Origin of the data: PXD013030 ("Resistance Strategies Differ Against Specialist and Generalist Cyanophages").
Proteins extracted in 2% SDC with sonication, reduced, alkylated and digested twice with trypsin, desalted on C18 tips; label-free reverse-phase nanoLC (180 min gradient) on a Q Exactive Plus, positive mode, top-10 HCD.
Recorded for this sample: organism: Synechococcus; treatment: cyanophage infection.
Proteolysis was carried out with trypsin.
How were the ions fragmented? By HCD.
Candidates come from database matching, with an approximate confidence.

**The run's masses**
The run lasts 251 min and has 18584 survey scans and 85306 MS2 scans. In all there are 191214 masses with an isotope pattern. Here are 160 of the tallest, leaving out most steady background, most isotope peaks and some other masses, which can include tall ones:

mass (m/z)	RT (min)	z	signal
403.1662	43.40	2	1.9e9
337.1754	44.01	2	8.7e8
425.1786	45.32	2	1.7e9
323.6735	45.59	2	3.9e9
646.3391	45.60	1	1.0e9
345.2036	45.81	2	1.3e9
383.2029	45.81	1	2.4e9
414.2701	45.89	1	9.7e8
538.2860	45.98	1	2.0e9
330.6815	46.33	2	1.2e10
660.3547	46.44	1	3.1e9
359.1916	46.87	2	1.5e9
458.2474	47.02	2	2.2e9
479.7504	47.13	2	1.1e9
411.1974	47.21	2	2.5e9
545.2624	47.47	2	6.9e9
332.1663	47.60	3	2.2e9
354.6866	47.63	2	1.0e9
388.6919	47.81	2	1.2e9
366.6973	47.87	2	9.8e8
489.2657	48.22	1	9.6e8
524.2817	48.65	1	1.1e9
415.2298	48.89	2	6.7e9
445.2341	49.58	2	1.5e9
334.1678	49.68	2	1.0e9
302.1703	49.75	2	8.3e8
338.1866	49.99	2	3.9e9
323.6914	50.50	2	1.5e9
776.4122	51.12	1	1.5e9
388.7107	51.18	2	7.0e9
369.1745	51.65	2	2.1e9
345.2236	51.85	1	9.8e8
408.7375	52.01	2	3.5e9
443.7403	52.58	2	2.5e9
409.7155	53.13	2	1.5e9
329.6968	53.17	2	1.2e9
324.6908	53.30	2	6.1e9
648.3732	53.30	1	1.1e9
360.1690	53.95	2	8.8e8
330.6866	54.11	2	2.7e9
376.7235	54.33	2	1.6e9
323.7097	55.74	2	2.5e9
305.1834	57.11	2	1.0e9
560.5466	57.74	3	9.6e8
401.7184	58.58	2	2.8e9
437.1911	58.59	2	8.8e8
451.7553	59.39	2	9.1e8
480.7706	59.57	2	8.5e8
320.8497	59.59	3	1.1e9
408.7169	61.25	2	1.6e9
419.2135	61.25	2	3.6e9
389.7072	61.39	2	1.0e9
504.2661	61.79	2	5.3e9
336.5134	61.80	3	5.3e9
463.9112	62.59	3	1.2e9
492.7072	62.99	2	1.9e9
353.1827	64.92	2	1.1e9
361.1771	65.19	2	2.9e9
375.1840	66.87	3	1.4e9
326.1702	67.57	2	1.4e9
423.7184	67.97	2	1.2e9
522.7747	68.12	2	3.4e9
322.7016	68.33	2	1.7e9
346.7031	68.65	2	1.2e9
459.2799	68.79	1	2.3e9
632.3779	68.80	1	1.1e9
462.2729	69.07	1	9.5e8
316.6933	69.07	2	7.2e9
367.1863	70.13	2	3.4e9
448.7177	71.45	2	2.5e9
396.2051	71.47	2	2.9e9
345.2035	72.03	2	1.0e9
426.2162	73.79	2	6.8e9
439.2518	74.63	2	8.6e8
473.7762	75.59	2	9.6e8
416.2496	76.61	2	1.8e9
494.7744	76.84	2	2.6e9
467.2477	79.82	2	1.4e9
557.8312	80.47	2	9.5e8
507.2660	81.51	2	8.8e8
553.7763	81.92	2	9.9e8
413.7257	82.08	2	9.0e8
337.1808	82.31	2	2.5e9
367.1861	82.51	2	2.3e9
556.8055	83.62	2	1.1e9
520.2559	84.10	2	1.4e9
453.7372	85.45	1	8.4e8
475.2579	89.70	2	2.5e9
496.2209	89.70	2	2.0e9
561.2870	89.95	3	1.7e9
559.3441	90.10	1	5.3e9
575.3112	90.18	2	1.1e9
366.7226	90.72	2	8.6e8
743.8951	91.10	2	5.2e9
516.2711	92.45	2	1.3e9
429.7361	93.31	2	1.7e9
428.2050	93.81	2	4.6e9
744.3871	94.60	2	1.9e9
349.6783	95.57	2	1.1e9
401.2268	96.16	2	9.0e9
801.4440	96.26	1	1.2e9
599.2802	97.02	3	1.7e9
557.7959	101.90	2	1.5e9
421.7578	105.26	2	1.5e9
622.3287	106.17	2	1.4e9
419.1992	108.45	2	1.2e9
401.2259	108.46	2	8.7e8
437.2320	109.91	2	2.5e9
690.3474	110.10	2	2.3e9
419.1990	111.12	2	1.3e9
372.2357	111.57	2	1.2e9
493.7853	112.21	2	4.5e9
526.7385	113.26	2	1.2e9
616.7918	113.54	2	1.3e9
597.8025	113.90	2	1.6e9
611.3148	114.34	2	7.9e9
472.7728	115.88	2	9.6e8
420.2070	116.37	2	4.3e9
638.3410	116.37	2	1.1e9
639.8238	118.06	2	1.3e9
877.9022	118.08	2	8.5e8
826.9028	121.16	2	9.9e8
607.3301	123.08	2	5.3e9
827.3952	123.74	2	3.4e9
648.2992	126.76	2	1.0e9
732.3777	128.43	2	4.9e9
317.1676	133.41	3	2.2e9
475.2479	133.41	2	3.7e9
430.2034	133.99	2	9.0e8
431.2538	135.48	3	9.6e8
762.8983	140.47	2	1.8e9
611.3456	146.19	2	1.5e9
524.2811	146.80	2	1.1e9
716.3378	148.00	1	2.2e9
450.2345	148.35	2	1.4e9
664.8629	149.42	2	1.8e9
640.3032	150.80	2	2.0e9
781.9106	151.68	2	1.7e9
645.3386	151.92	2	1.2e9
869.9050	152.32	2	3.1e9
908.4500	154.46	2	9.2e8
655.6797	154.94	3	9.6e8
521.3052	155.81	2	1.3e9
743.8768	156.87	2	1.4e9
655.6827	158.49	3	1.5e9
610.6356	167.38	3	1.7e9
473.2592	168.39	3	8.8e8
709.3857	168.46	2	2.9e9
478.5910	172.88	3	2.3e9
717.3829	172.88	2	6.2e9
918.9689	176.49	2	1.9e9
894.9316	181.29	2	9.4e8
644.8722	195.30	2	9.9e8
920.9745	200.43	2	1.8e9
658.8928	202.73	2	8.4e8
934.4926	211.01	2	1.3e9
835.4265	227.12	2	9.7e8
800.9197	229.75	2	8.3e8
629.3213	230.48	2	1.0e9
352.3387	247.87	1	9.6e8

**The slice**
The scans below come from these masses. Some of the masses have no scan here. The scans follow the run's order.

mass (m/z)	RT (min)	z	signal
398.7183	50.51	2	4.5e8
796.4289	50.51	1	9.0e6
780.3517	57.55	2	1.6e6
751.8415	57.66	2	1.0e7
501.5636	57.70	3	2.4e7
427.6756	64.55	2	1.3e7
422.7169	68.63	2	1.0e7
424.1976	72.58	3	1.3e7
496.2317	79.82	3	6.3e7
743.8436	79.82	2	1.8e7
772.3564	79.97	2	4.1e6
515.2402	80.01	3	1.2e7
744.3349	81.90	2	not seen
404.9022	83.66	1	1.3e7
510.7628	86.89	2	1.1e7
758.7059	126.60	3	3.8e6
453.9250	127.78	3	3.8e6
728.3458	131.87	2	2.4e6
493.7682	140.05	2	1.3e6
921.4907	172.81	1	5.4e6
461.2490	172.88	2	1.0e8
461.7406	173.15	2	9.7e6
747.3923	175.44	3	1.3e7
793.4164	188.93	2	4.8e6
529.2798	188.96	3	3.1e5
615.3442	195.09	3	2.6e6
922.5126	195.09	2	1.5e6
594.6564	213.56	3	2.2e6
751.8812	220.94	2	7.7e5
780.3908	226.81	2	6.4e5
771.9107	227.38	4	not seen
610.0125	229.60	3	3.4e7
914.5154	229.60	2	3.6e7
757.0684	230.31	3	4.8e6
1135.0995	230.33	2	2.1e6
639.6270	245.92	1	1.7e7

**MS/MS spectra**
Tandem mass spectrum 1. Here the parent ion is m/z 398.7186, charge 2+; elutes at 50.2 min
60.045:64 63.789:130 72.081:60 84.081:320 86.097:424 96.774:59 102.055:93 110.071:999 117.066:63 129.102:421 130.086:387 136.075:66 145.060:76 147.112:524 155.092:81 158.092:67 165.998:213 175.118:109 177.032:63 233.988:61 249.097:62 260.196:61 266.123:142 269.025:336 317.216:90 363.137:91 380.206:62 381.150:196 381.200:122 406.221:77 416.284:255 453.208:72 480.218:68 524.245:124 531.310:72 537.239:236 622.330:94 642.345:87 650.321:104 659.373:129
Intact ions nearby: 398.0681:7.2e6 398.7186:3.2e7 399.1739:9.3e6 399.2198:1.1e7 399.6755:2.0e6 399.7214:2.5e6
Top hit: HQDGVLK
Certainty: highly likely, 90%
Other contenders: HQDVGLK (less likely, 5%)
Two adjacent residues could be the other way round.
Fragment annotation for the first candidate: y1 = 147.112, y2 = 260.196, y4 = 416.284, y5 = 531.310, y6 = 659.373, b2 = 266.123, b3 = 381.150, b5 = 537.239, b6 = 650.321, y1-H2O = 129.102, y1-NH3 = 130.086, y6-NH3 = 642.345, b2-NH3 = 249.097, b3-H2O = 363.137, a6 = 622.330, imm. V = 72.081, imm. K-NH3 = 84.081, imm. L/I = 86.097, imm. H = 110.071

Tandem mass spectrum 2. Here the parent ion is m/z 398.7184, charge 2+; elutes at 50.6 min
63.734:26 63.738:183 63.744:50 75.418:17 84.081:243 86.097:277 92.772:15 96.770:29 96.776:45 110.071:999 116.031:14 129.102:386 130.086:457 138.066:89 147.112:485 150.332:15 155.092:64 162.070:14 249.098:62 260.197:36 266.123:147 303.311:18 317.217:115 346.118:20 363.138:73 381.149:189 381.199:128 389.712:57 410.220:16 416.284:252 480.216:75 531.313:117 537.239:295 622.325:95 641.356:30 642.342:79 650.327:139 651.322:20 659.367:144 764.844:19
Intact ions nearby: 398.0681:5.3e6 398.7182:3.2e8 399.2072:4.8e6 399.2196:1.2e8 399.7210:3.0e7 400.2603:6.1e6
Same precursor as scan 1 and at about the same time. The peaks in common include that scan's b3, b5, b6, y1, y2, y4, y5 and y6.
Top hit: HQDGVLK
Certainty: more likely than not, 75%
Other contenders: HQDVGLK (less likely, 20%)
Two adjacent residues could be the other way round.
Fragment annotation for the first candidate: y1 = 147.112, y2 = 260.197, y4 = 416.284, y5 = 531.313, y6 = 659.367, b2 = 266.123, b3 = 381.149, b5 = 537.239, b6 = 650.327, y1-H2O = 129.102, y1-NH3 = 130.086, y6-H2O = 641.356, y6-NH3 = 642.342, b2-NH3 = 249.098, b3-H2O = 363.138, a6 = 622.325, precursor-H2O^2+ = 389.712, imm. K-NH3 = 84.081, imm. L/I = 86.097, imm. H = 110.071

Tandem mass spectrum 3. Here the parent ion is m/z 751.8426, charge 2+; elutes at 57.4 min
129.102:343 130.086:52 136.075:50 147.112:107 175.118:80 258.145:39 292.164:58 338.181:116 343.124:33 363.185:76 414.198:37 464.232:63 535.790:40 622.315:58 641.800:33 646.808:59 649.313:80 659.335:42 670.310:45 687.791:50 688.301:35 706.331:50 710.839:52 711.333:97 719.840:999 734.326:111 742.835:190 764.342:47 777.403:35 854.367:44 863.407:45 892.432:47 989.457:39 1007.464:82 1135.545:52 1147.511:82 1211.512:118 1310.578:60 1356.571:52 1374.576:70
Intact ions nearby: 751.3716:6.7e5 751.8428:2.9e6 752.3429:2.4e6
Top hit: KYGM[Oxidation]GSVDNATSEK
Certainty: almost certain, 99%
Other contenders: none in contention
Fragment annotation: y1 = 147.112, y3 = 363.185, y4 = 464.232, y6 = 649.313, y7 = 764.342, y8 = 863.407, y10 = 1007.464, y12 = 1211.512, y13 = 1374.576, y13^2+ = 687.791, b2 = 292.164, b8 = 854.367, b13 = 1356.571, y1-H2O = 129.102, y1-NH3 = 130.086, y2-H2O = 258.145, y10-H2O = 989.457, y12-CH4SO = 1147.511, y13-CH4SO = 1310.578, precursor-CH4SO^2+ = 719.840, precursor-H2O^2+ = 742.835, imm. Y = 136.075

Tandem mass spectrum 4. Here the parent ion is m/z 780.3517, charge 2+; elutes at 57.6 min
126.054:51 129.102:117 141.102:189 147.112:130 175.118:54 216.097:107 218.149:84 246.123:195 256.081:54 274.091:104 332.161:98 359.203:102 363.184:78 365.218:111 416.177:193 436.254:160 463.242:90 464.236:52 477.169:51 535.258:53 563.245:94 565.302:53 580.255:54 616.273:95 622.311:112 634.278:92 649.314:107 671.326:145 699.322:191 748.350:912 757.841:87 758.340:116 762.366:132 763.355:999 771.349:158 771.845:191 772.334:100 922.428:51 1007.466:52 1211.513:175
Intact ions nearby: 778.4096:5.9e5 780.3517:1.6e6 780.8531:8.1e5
Top hit: [Carbamidomethyl]-KYGM[Oxidation]GSVDNATSEK
Certainty: less likely, 20%
Other contenders: K[Carbamidomethyl]YGM[Oxidation]GSVDNATSEK (less likely, 15%)
The doubt is over which residue is modified.
Fragment annotation for the first candidate: y1 = 147.112, y3 = 363.184, y4 = 464.236, y6 = 649.314, y10 = 1007.466, y12 = 1211.513, y1-H2O = 129.102, b2-NH3 = 332.161, b12-NH3^2+ = 634.278, precursor-CH4SO^2+ = 748.350, precursor-H2O^2+ = 771.349, precursor-NH3^2+ = 771.845

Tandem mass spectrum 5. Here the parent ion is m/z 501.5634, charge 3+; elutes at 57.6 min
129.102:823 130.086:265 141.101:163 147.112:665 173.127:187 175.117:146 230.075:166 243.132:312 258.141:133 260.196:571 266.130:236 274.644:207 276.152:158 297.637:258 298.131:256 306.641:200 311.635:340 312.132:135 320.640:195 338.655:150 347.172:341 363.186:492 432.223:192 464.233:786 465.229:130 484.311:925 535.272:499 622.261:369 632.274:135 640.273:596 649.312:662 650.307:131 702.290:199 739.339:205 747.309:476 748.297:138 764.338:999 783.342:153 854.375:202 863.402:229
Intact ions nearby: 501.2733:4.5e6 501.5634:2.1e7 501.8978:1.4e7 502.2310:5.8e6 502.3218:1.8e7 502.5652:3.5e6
Same neutral mass as scan 3, at another charge and at about the same time. The peaks in common include that scan's b8, y1, y3, y4, y6, y7 and y8.
Top hit: KYGM[Oxidation]GSVDNATSEK
Certainty: almost certain, 99%
Other contenders: none in contention
Fragment annotation: y1 = 147.112, y2 = 276.152, y3 = 363.186, y4 = 464.233, y5 = 535.272, y6 = 649.312, y7 = 764.338, y8 = 863.402, b6 = 640.273, b6^2+ = 320.640, b7 = 739.339, b8 = 854.375, y1-H2O = 129.102, y1-NH3 = 130.086, y2-H2O = 258.141, y7-NH3 = 747.309, b4-CH4SO = 432.223, b6-H2O = 622.261, b6-H2O^2+ = 311.635, internal DN = 230.075

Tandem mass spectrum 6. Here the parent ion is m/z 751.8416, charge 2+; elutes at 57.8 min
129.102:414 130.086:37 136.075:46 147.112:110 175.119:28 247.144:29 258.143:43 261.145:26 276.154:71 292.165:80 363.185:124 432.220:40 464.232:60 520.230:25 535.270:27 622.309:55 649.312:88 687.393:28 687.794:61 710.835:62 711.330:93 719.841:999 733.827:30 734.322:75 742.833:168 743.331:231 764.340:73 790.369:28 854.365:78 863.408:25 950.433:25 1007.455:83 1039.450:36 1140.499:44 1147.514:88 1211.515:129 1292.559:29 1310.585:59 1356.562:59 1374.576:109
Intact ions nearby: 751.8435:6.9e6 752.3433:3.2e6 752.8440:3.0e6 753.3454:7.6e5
Same neutral mass as scan 5, at another charge and at about the same time. Shared peaks include that scan's y1, y2, y3, y4, y5, y6, y7 and y8.
Top hit: KYGM[Oxidation]GSVDNATSEK
Certainty: almost certain, 99%
Other contenders: none in contention
Fragment annotation: y1 = 147.112, y2 = 276.154, y3 = 363.185, y4 = 464.232, y5 = 535.270, y6 = 649.312, y7 = 764.340, y8 = 863.408, y9 = 950.433, y10 = 1007.455, y12 = 1211.515, y13 = 1374.576, y13^2+ = 687.794, b2 = 292.165, b8 = 854.365, b10 = 1039.450, b10^2+ = 520.230, b11 = 1140.499, b13 = 1356.562, y1-H2O = 129.102, y1-NH3 = 130.086, y2-H2O = 258.143, y12-CH4SO = 1147.514, y13-CH4SO = 1310.585, b4-CH4SO = 432.220, b8-CH4SO = 790.369, precursor-CH4SO^2+ = 719.841, precursor-H2O^2+ = 742.833, precursor-NH3^2+ = 743.331, imm. Y = 136.075

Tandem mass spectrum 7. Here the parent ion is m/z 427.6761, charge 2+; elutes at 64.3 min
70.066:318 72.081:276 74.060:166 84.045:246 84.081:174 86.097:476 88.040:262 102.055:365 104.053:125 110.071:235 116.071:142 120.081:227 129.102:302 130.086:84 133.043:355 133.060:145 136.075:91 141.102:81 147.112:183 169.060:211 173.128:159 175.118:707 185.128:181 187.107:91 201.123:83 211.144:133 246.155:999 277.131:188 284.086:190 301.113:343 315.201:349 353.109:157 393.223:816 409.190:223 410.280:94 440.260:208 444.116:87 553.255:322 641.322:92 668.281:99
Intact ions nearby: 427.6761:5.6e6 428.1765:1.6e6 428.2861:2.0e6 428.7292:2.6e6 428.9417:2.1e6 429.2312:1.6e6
Top hit: EGDC[Carbamidomethyl]FAR
Certainty: almost certain, 99%
Other contenders: none in contention
Fragment annotation: y1 = 175.118, y2 = 246.155, y3 = 393.223, y4 = 553.255, y4^2+ = 277.131, y5 = 668.281, b2-H2O = 169.060, b3-H2O = 284.086, b4-H2O = 444.116, a1 = 102.055, imm. E-H2O = 84.045, imm. D = 88.040, imm. F = 120.081, imm. C(cam) = 133.043

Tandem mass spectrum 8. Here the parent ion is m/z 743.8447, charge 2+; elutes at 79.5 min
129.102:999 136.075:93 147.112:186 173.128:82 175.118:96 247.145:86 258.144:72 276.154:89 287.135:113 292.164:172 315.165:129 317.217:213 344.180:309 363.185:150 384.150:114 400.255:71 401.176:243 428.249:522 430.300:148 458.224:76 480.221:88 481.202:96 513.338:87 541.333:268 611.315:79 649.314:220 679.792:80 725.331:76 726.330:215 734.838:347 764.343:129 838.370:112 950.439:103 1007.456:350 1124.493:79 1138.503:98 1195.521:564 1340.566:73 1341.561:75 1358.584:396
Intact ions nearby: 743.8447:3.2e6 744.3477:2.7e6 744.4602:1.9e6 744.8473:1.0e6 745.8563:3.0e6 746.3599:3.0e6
Relative to scan 5, the neutral mass is about 15.99 Da lighter. Shared peaks include scan 5's y1, y2, y3, y6 and y7. Moved by the same mass: scan 5's b8 to 838.370.
Top hit: KYGMGSVDNATSEK
Certainty: almost certain, 99%
Other contenders: none in contention
Fragment annotation: y1 = 147.112, y2 = 276.154, y3 = 363.185, y6 = 649.314, y7 = 764.343, y9 = 950.439, y10 = 1007.456, y11 = 1138.503, y12 = 1195.521, y13 = 1358.584, y13^2+ = 679.792, b2 = 292.164, b4 = 480.221, b8 = 838.370, b11 = 1124.493, b13 = 1340.566, y1-H2O = 129.102, y2-H2O = 258.144, y13-NH3 = 1341.561, precursor-H2O^2+ = 734.838, internal NAT = 287.135, imm. Y = 136.075

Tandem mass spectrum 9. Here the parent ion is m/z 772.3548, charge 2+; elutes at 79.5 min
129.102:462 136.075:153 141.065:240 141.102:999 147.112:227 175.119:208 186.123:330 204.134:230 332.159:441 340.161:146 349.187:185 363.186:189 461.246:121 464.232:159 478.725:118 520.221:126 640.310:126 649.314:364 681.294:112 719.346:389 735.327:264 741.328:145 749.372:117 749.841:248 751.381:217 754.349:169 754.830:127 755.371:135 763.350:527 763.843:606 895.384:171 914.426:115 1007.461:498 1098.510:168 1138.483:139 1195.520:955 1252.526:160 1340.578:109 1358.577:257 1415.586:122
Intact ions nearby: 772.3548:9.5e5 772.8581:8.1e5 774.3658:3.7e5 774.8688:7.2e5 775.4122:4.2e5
Compared with scan 8, this peptide measures about 57.02 Da heavier. Recurring here: that scan's y1, y3, y6, y10, y11, y12 and y13. Moved by the same mass: scan 8's b2 to 349.187, b8 to 895.384.
Top hit: [Carbamidomethyl]-KYGMGSVDNATSEK
Certainty: about even, 50%
Other contenders: K[Carbamidomethyl]YGMGSVDNATSEK (about even, 40%)
The doubt is over which residue is modified.
Fragment annotation for the first candidate: y1 = 147.112, y3 = 363.186, y4 = 464.232, y6 = 649.314, y10 = 1007.461, y11 = 1138.483, y12 = 1195.520, y13 = 1358.577, b1 = 186.123, b2 = 349.187, b6 = 681.294, b8 = 895.384, y1-H2O = 129.102, y13-H2O = 1340.578, b2-NH3 = 332.159, b4-NH3 = 520.221, precursor-H2O^2+ = 763.350, precursor-NH3^2+ = 763.843, imm. Y = 136.075

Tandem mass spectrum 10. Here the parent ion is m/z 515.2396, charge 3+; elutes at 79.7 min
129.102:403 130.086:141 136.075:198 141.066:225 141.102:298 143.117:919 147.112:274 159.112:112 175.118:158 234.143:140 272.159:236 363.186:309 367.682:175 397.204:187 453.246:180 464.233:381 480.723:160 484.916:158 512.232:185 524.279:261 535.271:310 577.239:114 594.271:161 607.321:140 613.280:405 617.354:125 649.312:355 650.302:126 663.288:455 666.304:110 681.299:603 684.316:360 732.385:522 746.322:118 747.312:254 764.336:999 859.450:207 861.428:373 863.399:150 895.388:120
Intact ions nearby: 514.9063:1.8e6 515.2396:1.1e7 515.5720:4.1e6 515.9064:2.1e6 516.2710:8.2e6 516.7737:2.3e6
Top hit: [Carbamidomethyl]-KYGMGSVDNATSEK
Certainty: about even, 45%
Other contenders: K[Carbamidomethyl]YGMGSVDNATSEK (less likely, 15%); KYGM[Carbamidomethyl]GSVDNATSEK (less likely, 10%)
The doubt is over which residue is modified.
Fragment annotation for the first candidate: y1 = 147.112, y3 = 363.186, y4 = 464.233, y5 = 535.271, y6 = 649.312, y7 = 764.336, y8 = 863.399, b5 = 594.271, b6 = 681.299, b8 = 895.388, y1-H2O = 129.102, y1-NH3 = 130.086, y7-H2O = 746.322, y7-NH3 = 747.312, b5-NH3 = 577.239, b6-H2O = 663.288, imm. Y = 136.075

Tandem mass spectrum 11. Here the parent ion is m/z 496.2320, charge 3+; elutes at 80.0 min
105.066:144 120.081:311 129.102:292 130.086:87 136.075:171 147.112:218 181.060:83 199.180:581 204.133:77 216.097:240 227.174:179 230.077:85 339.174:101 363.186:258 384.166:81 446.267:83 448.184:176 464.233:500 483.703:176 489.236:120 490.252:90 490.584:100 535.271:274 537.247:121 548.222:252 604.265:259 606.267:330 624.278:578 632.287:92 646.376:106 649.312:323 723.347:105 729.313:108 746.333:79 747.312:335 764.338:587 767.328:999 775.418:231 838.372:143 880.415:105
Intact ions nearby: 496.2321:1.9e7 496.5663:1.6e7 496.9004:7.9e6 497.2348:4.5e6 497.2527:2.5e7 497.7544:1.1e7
The same neutral mass as scan 8, in a different charge state. Recurring here: scan 8's b8, y1, y3, y6 and y7.
Top hit: KYGMGSVDNATSEK
Certainty: almost certain, 99%
Other contenders: none in contention
Fragment annotation: y1 = 147.112, y3 = 363.186, y4 = 464.233, y5 = 535.271, y6 = 649.312, y7 = 764.338, b5 = 537.247, b6 = 624.278, b7 = 723.347, b8 = 838.372, b12^2+ = 606.267, y1-H2O = 129.102, y1-NH3 = 130.086, y6-NH3 = 632.287, y7-H2O = 746.333, y7-NH3 = 747.312, internal DN = 230.077, imm. Y = 136.075

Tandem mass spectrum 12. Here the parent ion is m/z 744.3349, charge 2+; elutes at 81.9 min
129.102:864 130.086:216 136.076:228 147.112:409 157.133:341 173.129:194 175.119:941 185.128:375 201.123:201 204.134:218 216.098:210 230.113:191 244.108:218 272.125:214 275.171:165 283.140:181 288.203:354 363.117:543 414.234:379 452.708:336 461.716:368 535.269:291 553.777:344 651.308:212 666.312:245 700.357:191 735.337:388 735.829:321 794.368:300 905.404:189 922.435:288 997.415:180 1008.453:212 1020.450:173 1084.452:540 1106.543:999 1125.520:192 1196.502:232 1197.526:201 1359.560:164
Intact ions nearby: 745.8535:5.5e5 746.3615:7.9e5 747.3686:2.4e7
Relative to scan 8, the neutral mass is about 0.98 Da heavier. The peaks in common include scan 8's y1. Moved by the same mass: that scan's y10 to 1008.453, y12 to 1196.502, y13 to 1359.560.
Top hit: KYGMGSVDN[Deamidated]ATSEK
Certainty: highly likely, 85%
Other contenders: none in contention
Fragment annotation: y1 = 147.112, y5 = 535.269, y10 = 1008.453, y12 = 1196.502, y13 = 1359.560, y1-H2O = 129.102, y1-NH3 = 130.086, precursor-NH3^2+ = 735.829, imm. Y = 136.076

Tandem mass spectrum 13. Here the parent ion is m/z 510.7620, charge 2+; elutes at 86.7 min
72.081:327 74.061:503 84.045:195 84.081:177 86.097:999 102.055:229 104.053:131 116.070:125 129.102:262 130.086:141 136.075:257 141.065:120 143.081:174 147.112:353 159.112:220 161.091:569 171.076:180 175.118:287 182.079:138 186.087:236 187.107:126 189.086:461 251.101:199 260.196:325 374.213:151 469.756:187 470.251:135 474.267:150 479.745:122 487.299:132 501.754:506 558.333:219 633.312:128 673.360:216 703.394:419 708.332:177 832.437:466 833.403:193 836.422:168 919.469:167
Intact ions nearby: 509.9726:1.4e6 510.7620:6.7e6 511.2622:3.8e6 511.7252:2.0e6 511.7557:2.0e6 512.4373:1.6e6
Top hit: TSESENLLK
Certainty: almost certain, 99%
Other contenders: none in contention
Fragment annotation: y1 = 147.112, y2 = 260.196, y6 = 703.394, y7 = 832.437, y8 = 919.469, b2 = 189.086, y1-H2O = 129.102, y1-NH3 = 130.086, b2-H2O = 171.076, a1 = 74.061, a2 = 161.091, precursor-H2O^2+ = 501.754, imm. E-H2O = 84.045, imm. K-NH3 = 84.081, imm. L/I = 86.097, imm. E = 102.055

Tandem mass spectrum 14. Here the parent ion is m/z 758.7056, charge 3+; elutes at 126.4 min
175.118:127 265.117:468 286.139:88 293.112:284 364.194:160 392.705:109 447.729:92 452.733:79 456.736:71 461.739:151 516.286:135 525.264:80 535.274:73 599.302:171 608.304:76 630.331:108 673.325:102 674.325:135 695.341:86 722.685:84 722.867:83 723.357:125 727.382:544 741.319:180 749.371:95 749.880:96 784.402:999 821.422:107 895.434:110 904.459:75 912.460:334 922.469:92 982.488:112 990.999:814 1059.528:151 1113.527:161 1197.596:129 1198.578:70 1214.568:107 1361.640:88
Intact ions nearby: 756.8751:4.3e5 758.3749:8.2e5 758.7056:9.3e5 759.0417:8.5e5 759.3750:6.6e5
Top hit: not identified

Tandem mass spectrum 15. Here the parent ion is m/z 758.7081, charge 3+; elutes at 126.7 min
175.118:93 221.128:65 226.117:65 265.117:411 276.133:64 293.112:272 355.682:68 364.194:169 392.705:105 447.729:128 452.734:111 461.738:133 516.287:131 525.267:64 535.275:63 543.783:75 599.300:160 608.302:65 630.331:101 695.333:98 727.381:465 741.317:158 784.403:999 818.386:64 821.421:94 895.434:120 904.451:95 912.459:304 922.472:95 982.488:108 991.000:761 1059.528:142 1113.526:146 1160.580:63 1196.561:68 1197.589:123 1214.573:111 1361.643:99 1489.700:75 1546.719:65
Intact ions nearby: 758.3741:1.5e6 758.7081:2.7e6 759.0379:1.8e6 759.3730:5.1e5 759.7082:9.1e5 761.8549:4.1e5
Top hit: no confident match

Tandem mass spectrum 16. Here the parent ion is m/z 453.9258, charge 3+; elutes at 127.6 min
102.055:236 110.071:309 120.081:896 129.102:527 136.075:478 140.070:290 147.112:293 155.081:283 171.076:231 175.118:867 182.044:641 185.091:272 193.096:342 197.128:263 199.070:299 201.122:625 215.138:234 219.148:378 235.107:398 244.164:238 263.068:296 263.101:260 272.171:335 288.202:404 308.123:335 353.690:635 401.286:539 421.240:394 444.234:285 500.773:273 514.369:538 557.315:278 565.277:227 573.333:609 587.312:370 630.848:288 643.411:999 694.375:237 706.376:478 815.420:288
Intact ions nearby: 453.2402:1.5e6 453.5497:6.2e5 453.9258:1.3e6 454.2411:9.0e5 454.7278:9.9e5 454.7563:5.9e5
Top hit: VFLK[Carbamidomethyl]EVSEVPR
Certainty: more likely than not, 75%
Other contenders: none in contention
Fragment annotation: y1 = 175.118, y2 = 272.171, y5 = 587.312, y7 = 815.420, y8^2+ = 500.773, y9^2+ = 557.315, y10^2+ = 630.848, a2 = 219.148, imm. E = 102.055, imm. F = 120.081

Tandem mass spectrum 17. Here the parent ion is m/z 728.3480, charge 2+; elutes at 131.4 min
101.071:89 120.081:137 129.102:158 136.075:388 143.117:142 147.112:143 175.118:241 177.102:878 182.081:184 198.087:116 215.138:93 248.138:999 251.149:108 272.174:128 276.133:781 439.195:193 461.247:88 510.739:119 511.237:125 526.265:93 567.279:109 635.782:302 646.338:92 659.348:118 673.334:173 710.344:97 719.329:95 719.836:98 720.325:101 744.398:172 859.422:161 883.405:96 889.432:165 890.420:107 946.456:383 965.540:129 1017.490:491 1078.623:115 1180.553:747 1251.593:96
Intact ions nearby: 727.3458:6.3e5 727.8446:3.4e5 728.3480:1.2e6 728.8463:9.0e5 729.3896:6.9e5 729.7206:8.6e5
Top hit: [Carbamidomethyl]-FAYASDAQELQR
Certainty: more likely than not, 80%
Other contenders: none in contention
Fragment annotation: y1 = 175.118, y6 = 744.398, y7 = 859.422, y8 = 946.456, y9 = 1017.490, y10 = 1180.553, y11 = 1251.593, b2 = 276.133, b3 = 439.195, a1 = 177.102, a2 = 248.138, precursor-NH3^2+ = 719.836, imm. Q = 101.071, imm. F = 120.081, imm. Y = 136.075

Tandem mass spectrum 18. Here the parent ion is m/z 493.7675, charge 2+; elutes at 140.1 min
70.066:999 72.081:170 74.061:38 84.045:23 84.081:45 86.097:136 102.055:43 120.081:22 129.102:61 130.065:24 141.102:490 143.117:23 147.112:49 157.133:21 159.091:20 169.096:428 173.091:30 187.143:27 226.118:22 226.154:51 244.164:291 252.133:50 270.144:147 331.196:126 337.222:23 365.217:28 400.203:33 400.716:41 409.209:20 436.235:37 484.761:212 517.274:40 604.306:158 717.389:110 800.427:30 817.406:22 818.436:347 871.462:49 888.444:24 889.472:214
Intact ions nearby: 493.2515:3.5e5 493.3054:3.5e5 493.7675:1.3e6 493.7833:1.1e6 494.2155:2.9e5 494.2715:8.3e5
Top hit: PATVTWSPK
Certainty: almost certain, 99%
Other contenders: none in contention
Fragment annotation: y1 = 147.112, y2 = 244.164, y3 = 331.196, y4 = 517.274, y6 = 717.389, y7 = 818.436, y8 = 889.472, b2 = 169.096, b3 = 270.144, y1-H2O = 129.102, y2-H2O = 226.154, y7-H2O = 800.427, y7-H2O^2+ = 400.716, y8-H2O = 871.462, y8-H2O^2+ = 436.235, b3-H2O = 252.133, a2 = 141.102, precursor-H2O^2+ = 484.761, internal AT = 173.091, imm. P = 70.066, imm. V = 72.081, imm. T = 74.061, imm. K-NH3 = 84.081, imm. W = 159.091

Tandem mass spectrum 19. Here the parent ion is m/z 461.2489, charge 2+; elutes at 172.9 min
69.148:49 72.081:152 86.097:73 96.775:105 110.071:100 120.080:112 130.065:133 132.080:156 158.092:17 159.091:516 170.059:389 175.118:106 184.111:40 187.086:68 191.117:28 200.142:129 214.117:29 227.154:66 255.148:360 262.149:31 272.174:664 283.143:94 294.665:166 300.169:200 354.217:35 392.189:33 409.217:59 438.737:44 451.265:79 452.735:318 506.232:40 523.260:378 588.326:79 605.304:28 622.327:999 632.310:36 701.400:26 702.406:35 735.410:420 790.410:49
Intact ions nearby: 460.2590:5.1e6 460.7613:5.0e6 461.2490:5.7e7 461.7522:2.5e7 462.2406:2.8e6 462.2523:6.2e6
Top hit: WLVNFSR
Certainty: almost certain, 99%
Other contenders: none in contention
Fragment annotation: y1 = 175.118, y2 = 262.149, y3 = 409.217, y4 = 523.260, y5 = 622.327, y6 = 735.410, b2 = 300.169, y1-NH3 = 158.092, y3-NH3 = 392.189, y4-NH3 = 506.232, y5-NH3 = 605.304, a2 = 272.174, precursor-NH3^2+ = 452.735, internal VN = 214.117, imm. V = 72.081, imm. L/I = 86.097, imm. F = 120.080, imm. W = 159.091

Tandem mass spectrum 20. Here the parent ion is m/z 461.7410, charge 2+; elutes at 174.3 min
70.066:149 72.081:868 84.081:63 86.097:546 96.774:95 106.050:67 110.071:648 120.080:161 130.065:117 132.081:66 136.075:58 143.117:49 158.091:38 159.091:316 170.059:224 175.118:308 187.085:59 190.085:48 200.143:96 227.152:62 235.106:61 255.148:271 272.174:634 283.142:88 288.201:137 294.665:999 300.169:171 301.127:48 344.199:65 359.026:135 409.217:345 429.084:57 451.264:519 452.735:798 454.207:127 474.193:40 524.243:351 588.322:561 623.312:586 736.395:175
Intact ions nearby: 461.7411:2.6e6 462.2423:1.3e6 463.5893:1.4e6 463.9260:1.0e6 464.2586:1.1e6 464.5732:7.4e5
Relative to scan 19, this peptide measures about 0.98 Da heavier. The peaks in common include scan 19's b2, y1 and y3. Moved by the same mass: scan 19's y4 to 524.243, y5 to 623.312, y6 to 736.395.
Top hit: WLVN[Deamidated]FSR
Certainty: almost certain, 99%
Other contenders: none in contention
Fragment annotation: y1 = 175.118, y3 = 409.217, y4 = 524.243, y5 = 623.312, y6 = 736.395, b2 = 300.169, y1-NH3 = 158.091, a2 = 272.174, precursor-H2O^2+ = 452.735, internal FS = 235.106, imm. V = 72.081, imm. L/I = 86.097, imm. F = 120.080, imm. W = 159.091

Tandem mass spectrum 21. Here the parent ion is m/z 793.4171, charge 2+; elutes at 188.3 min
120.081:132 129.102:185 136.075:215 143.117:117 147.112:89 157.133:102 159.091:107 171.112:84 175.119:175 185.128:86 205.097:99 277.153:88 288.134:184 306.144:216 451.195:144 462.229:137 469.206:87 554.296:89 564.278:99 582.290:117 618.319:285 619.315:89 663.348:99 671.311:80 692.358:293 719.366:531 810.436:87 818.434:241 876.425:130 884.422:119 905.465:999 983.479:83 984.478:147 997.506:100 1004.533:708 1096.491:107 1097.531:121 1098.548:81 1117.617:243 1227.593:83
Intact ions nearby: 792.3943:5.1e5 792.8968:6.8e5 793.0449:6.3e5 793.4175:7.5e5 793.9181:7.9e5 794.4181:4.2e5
Top hit: GFTYLVSVTGVTGER
Certainty: highly likely, 90%
Other contenders: none in contention
Fragment annotation: y1 = 175.119, y4 = 462.229, y6 = 618.319, y7 = 719.366, y8 = 818.434, y9 = 905.465, y10 = 1004.533, y11 = 1117.617, b2 = 205.097, b3 = 306.144, b4 = 469.206, b5 = 582.290, b3-H2O = 288.134, b4-H2O = 451.195, b5-H2O = 564.278, b6-H2O = 663.348, a5 = 554.296, internal YL = 277.153, imm. F = 120.081, imm. Y = 136.075

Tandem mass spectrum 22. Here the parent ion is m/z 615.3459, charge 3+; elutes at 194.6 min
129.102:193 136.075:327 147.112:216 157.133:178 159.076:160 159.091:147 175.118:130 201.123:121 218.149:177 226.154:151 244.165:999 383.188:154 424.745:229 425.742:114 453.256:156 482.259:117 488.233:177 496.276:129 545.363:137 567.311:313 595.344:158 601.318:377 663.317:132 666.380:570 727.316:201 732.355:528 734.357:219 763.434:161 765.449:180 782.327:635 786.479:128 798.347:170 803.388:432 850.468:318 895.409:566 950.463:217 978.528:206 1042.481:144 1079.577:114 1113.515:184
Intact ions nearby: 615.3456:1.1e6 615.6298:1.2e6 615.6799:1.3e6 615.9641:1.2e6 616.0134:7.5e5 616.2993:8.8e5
Top hit: VPADVLAVTGASM[Oxidation]ATLLAK
Certainty: almost certain, 99%
Other contenders: none in contention
Fragment annotation: y1 = 147.112, y2 = 218.149, y5 = 545.363, y7 = 763.434, y8 = 850.468, y8^2+ = 425.742, y10 = 978.528, y11 = 1079.577, b4 = 383.188, b5 = 482.259, b6 = 595.344, b7 = 666.380, b8 = 765.449, y1-H2O = 129.102, y2-NH3 = 201.123, internal PADVL = 496.276, internal PADVLA = 567.311

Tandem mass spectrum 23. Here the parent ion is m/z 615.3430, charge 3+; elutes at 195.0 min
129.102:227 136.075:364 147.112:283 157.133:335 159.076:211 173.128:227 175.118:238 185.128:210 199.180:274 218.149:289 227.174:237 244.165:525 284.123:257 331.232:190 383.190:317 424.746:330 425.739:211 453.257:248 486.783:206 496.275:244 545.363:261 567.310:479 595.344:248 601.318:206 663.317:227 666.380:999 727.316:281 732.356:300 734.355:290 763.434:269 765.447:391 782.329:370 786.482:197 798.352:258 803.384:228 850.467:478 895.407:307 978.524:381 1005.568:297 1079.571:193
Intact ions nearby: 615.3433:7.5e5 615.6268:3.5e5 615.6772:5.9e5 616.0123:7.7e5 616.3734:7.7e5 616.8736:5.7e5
The same precursor as scan 22 and at about the same time. Recurring here: that scan's y1, y2, y5, y7, y8, y8^2+, y10 and y11.
Top hit: VPADVLAVTGASM[Oxidation]ATLLAK
Certainty: almost certain, 98%
Other contenders: none in contention
Fragment annotation: y1 = 147.112, y2 = 218.149, y3 = 331.232, y5 = 545.363, y7 = 763.434, y8 = 850.467, y8^2+ = 425.739, y10 = 978.524, y11 = 1079.571, b4 = 383.190, b6 = 595.344, b7 = 666.380, b8 = 765.447, y1-H2O = 129.102, internal PAD = 284.123, internal PADVL = 496.275, internal PADVLA = 567.310

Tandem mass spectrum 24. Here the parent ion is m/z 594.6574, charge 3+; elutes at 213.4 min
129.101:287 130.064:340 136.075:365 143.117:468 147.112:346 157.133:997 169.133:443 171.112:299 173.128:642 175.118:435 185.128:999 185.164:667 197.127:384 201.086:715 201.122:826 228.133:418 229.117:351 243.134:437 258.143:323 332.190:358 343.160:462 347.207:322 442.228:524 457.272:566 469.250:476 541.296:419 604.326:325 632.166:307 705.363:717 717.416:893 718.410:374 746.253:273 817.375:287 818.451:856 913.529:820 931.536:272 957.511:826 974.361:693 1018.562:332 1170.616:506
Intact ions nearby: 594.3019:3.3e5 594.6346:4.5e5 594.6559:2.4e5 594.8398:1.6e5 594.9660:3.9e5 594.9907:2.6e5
Top hit: IAADQLNVFDLLHANK
Certainty: highly likely, 90%
Other contenders: none in contention
Fragment annotation: y1 = 147.112, y3 = 332.190, y4 = 469.250, y8 = 957.511, y10 = 1170.616, b2 = 185.128, y1-H2O = 129.101, a2 = 157.133

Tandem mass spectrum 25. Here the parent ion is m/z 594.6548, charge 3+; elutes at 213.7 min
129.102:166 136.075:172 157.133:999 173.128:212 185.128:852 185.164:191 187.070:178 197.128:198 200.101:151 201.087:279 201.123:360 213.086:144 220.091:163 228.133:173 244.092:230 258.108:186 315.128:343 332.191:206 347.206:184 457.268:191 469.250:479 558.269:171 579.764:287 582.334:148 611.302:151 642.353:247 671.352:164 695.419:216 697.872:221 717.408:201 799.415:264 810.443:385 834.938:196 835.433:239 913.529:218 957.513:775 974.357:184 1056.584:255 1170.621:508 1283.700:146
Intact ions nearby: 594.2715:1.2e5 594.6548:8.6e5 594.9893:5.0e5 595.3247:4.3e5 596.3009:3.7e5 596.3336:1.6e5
The same precursor as scan 24 and at about the same time. Recurring here: that scan's b2, y3, y4, y8 and y10.
Top hit: IAADQLNVFDLLHANK
Certainty: almost certain, 99%
Other contenders: none in contention
Fragment annotation: y3 = 332.191, y4 = 469.250, y5 = 582.334, y6 = 695.419, y7 = 810.443, y8 = 957.513, y9 = 1056.584, y10 = 1170.621, y11 = 1283.700, y11^2+ = 642.353, y14^2+ = 799.415, y15^2+ = 834.938, b2 = 185.128, y1-H2O = 129.102, y12-NH3^2+ = 697.872, a2 = 157.133, internal AD = 187.070, internal LN = 228.133, internal DQ = 244.092, internal AAD = 258.108, internal ADQ = 315.128, y15^2+ iso1 = 835.433

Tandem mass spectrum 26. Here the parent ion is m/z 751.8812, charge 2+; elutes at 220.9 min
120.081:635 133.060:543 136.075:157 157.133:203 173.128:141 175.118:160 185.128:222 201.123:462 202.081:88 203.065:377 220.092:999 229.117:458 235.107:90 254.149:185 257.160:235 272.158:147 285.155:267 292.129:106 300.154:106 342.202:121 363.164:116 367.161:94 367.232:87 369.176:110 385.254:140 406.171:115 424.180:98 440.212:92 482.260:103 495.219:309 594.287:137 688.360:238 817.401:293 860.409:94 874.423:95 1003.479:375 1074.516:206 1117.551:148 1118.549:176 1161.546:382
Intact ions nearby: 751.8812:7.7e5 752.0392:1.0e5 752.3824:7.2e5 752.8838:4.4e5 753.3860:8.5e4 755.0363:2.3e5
Top hit: DLLSAWESSEPLR
Certainty: highly likely, 90%
Other contenders: none in contention
Fragment annotation: y1 = 175.118, y3 = 385.254, y6 = 688.360, y7 = 817.401, y8 = 1003.479, y9 = 1074.516, y10 = 1161.546, b2 = 229.117, b3 = 342.202, b5-H2O = 482.260, a2 = 201.123, internal LSA-H2O = 254.149, internal LSA = 272.158

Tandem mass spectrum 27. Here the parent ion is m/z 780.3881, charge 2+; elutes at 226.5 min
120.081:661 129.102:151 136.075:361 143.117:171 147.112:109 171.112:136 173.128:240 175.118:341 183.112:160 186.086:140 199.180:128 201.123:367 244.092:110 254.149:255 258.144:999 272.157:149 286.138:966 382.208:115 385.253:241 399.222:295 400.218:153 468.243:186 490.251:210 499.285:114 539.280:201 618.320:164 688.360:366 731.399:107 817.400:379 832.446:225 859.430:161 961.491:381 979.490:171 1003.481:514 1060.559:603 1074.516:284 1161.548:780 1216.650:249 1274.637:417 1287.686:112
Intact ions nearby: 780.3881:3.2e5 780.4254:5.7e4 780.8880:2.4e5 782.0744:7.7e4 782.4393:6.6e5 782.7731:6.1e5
Top hit: [Carbamidomethyl]-DLLSAWESSEPLR
Certainty: about even, 45%
Other contenders: D[Carbamidomethyl]LLSAWESSEPLR (less likely, 25%)
The doubt is over which residue is modified.
Fragment annotation for the first candidate: y1 = 175.118, y3 = 385.253, y6 = 688.360, y7 = 817.400, y8 = 1003.481, y9 = 1074.516, y10 = 1161.548, y11 = 1274.637, b2 = 286.138, b3 = 399.222, b4-H2O = 468.243, b5-H2O = 539.280, a2 = 258.144, internal LS-CO = 173.128, internal LS-H2O = 183.112, internal LS = 201.123, internal LSA-H2O = 254.149, internal LSA = 272.157

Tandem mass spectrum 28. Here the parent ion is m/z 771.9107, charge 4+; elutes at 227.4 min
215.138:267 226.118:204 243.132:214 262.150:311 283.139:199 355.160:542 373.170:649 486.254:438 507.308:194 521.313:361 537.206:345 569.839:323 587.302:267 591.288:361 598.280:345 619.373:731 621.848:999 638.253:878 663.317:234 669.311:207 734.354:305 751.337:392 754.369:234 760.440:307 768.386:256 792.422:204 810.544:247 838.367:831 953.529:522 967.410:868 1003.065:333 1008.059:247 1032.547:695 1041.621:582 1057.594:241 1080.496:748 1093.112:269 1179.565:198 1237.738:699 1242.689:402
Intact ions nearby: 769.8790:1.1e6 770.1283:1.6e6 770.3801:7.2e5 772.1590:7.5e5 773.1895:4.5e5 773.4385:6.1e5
Top hit: LHALLHSVGLPVPQGLSDAVIESITC[Carbamidomethyl]DSR
Certainty: highly likely, 90%
Other contenders: none in contention
Fragment annotation: y2 = 262.150, y4 = 537.206, y5 = 638.253, y6 = 751.337, y7 = 838.367, y8 = 967.410, y9 = 1080.496, y10 = 1179.565, b10 = 1041.621, b10^2+ = 521.313, b11^2+ = 569.839, b12 = 1237.738, b12^2+ = 619.373, b15^2+ = 760.440, b19^2+ = 953.529, b20^2+ = 1003.065, internal IT = 215.138, internal PQ = 226.118, internal IE = 243.132, internal PQG = 283.139, internal GLSD = 373.170, internal PQGLSD = 598.280

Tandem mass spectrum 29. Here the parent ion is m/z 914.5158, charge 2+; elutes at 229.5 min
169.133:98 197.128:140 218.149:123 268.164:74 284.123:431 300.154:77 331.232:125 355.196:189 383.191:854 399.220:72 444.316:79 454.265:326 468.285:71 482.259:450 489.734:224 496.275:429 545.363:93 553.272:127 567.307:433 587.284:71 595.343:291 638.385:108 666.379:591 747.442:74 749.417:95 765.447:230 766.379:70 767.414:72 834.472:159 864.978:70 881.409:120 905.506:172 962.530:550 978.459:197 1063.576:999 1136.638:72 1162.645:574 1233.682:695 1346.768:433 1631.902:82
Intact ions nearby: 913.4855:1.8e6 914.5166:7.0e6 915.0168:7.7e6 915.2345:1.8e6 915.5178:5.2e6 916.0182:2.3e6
Against scan 23, this peptide measures about 15.99 Da lighter. Shared peaks include scan 23's b4, b6, b7, b8, y2, y3 and y5. Shifted by that mass: scan 23's y7 to 747.442, y8 to 834.472, y10 to 962.530, y11 to 1063.576.
Top hit: VPADVLAVTGASMATLLAK
Certainty: almost certain, 99%
Other contenders: none in contention
Fragment annotation: y2 = 218.149, y3 = 331.232, y4 = 444.316, y5 = 545.363, y7 = 747.442, y8 = 834.472, y9 = 905.506, y10 = 962.530, y11 = 1063.576, y12 = 1162.645, y13 = 1233.682, y14 = 1346.768, y17 = 1631.902, y18^2+ = 864.978, b2 = 197.128, b3 = 268.164, b4 = 383.191, b5 = 482.259, b6 = 595.343, b7 = 666.379, b8 = 765.447, a2 = 169.133, a4 = 355.196, a5 = 454.265, a7 = 638.385, internal PAD = 284.123, internal ADVL = 399.220, internal PADVL = 496.275, internal PADVLA = 567.307

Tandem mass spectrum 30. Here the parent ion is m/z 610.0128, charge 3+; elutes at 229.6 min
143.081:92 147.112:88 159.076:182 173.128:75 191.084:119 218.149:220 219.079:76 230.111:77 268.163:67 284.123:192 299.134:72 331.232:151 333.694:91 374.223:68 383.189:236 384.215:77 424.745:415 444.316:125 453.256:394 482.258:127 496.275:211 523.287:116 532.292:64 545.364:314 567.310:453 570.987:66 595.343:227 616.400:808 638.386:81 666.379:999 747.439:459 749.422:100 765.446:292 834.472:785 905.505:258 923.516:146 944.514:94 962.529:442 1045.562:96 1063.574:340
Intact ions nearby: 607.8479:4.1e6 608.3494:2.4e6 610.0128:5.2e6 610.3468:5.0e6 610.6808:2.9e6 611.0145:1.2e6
Same neutral mass as scan 29, in a different charge state and at about the same time. Recurring here: scan 29's y3, y4, y5, y7, y8, y9, y10 and y11.
Top hit: VPADVLAVTGASMATLLAK
Certainty: almost certain, 99%
Other contenders: none in contention
Fragment annotation: y1 = 147.112, y2 = 218.149, y3 = 331.232, y4 = 444.316, y5 = 545.364, y6 = 616.400, y7 = 747.439, y7^2+ = 374.223, y8 = 834.472, y9 = 905.505, y9^2+ = 453.256, y10 = 962.529, y11 = 1063.574, y11^2+ = 532.292, b3 = 268.163, b4 = 383.189, b5 = 482.258, b6 = 595.343, b7 = 666.379, b8 = 765.446, b10 = 923.516, y10-H2O = 944.514, y11-H2O = 1045.562, y11-H2O^2+ = 523.287, a7 = 638.386, internal TG = 159.076, internal SM-CO = 191.084, internal SM = 219.079, internal TGA = 230.111, internal PAD = 284.123, internal PADVL = 496.275, internal PADVLA = 567.310

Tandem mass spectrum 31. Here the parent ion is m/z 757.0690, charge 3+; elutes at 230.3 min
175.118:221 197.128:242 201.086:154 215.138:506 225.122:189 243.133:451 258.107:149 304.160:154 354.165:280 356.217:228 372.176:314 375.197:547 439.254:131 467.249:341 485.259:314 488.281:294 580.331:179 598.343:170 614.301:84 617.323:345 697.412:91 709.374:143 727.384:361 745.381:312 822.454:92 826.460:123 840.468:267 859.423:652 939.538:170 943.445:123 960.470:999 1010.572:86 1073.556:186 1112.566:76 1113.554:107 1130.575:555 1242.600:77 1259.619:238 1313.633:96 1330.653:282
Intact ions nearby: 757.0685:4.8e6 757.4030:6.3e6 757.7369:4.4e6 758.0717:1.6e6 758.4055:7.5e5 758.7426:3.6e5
Top hit: none found

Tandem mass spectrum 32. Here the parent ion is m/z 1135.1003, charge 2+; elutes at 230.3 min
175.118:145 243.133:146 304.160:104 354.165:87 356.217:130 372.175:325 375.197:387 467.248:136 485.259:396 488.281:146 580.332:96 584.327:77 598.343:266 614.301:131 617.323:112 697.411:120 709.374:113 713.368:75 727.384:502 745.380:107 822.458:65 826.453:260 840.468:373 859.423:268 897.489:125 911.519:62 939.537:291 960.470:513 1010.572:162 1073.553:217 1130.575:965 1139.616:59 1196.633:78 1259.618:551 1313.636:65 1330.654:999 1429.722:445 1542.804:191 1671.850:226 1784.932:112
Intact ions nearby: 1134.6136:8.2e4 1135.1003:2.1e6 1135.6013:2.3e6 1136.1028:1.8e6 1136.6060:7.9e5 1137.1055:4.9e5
Top hit: not identified

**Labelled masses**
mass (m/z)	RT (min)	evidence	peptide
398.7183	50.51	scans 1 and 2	HQDGVLK
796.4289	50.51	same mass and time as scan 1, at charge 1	HQDGVLK
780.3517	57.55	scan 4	[Carbamidomethyl]-KYGM[Oxidation]GSVDNATSEK (only a guess)
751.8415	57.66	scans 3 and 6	KYGM[Oxidation]GSVDNATSEK
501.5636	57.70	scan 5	KYGM[Oxidation]GSVDNATSEK
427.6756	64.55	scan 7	EGDC[Carbamidomethyl]FAR
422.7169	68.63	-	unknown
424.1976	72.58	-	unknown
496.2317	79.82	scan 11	KYGMGSVDNATSEK
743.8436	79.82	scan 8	KYGMGSVDNATSEK
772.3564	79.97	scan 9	[Carbamidomethyl]-KYGMGSVDNATSEK (site uncertain)
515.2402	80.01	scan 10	[Carbamidomethyl]-KYGMGSVDNATSEK (only a guess)
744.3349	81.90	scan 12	KYGMGSVDN[Deamidated]ATSEK
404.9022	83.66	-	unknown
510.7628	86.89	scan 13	TSESENLLK
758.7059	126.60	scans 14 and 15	unknown
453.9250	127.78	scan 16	VFLK[Carbamidomethyl]EVSEVPR (uncertain)
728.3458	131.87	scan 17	[Carbamidomethyl]-FAYASDAQELQR (uncertain)
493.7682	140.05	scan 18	PATVTWSPK
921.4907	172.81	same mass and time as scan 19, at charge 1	WLVNFSR
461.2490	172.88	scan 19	WLVNFSR
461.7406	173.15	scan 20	WLVN[Deamidated]FSR
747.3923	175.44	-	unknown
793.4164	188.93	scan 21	GFTYLVSVTGVTGER
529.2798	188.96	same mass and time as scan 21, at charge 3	GFTYLVSVTGVTGER
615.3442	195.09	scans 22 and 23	VPADVLAVTGASM[Oxidation]ATLLAK
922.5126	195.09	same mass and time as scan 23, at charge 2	VPADVLAVTGASM[Oxidation]ATLLAK
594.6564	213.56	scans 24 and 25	IAADQLNVFDLLHANK
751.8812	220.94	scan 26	DLLSAWESSEPLR
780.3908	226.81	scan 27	[Carbamidomethyl]-DLLSAWESSEPLR (only a guess)
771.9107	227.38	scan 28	LHALLHSVGLPVPQGLSDAVIESITC[Carbamidomethyl]DSR
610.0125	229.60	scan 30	VPADVLAVTGASMATLLAK
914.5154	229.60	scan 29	VPADVLAVTGASMATLLAK
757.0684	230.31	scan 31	unknown
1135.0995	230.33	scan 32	unknown
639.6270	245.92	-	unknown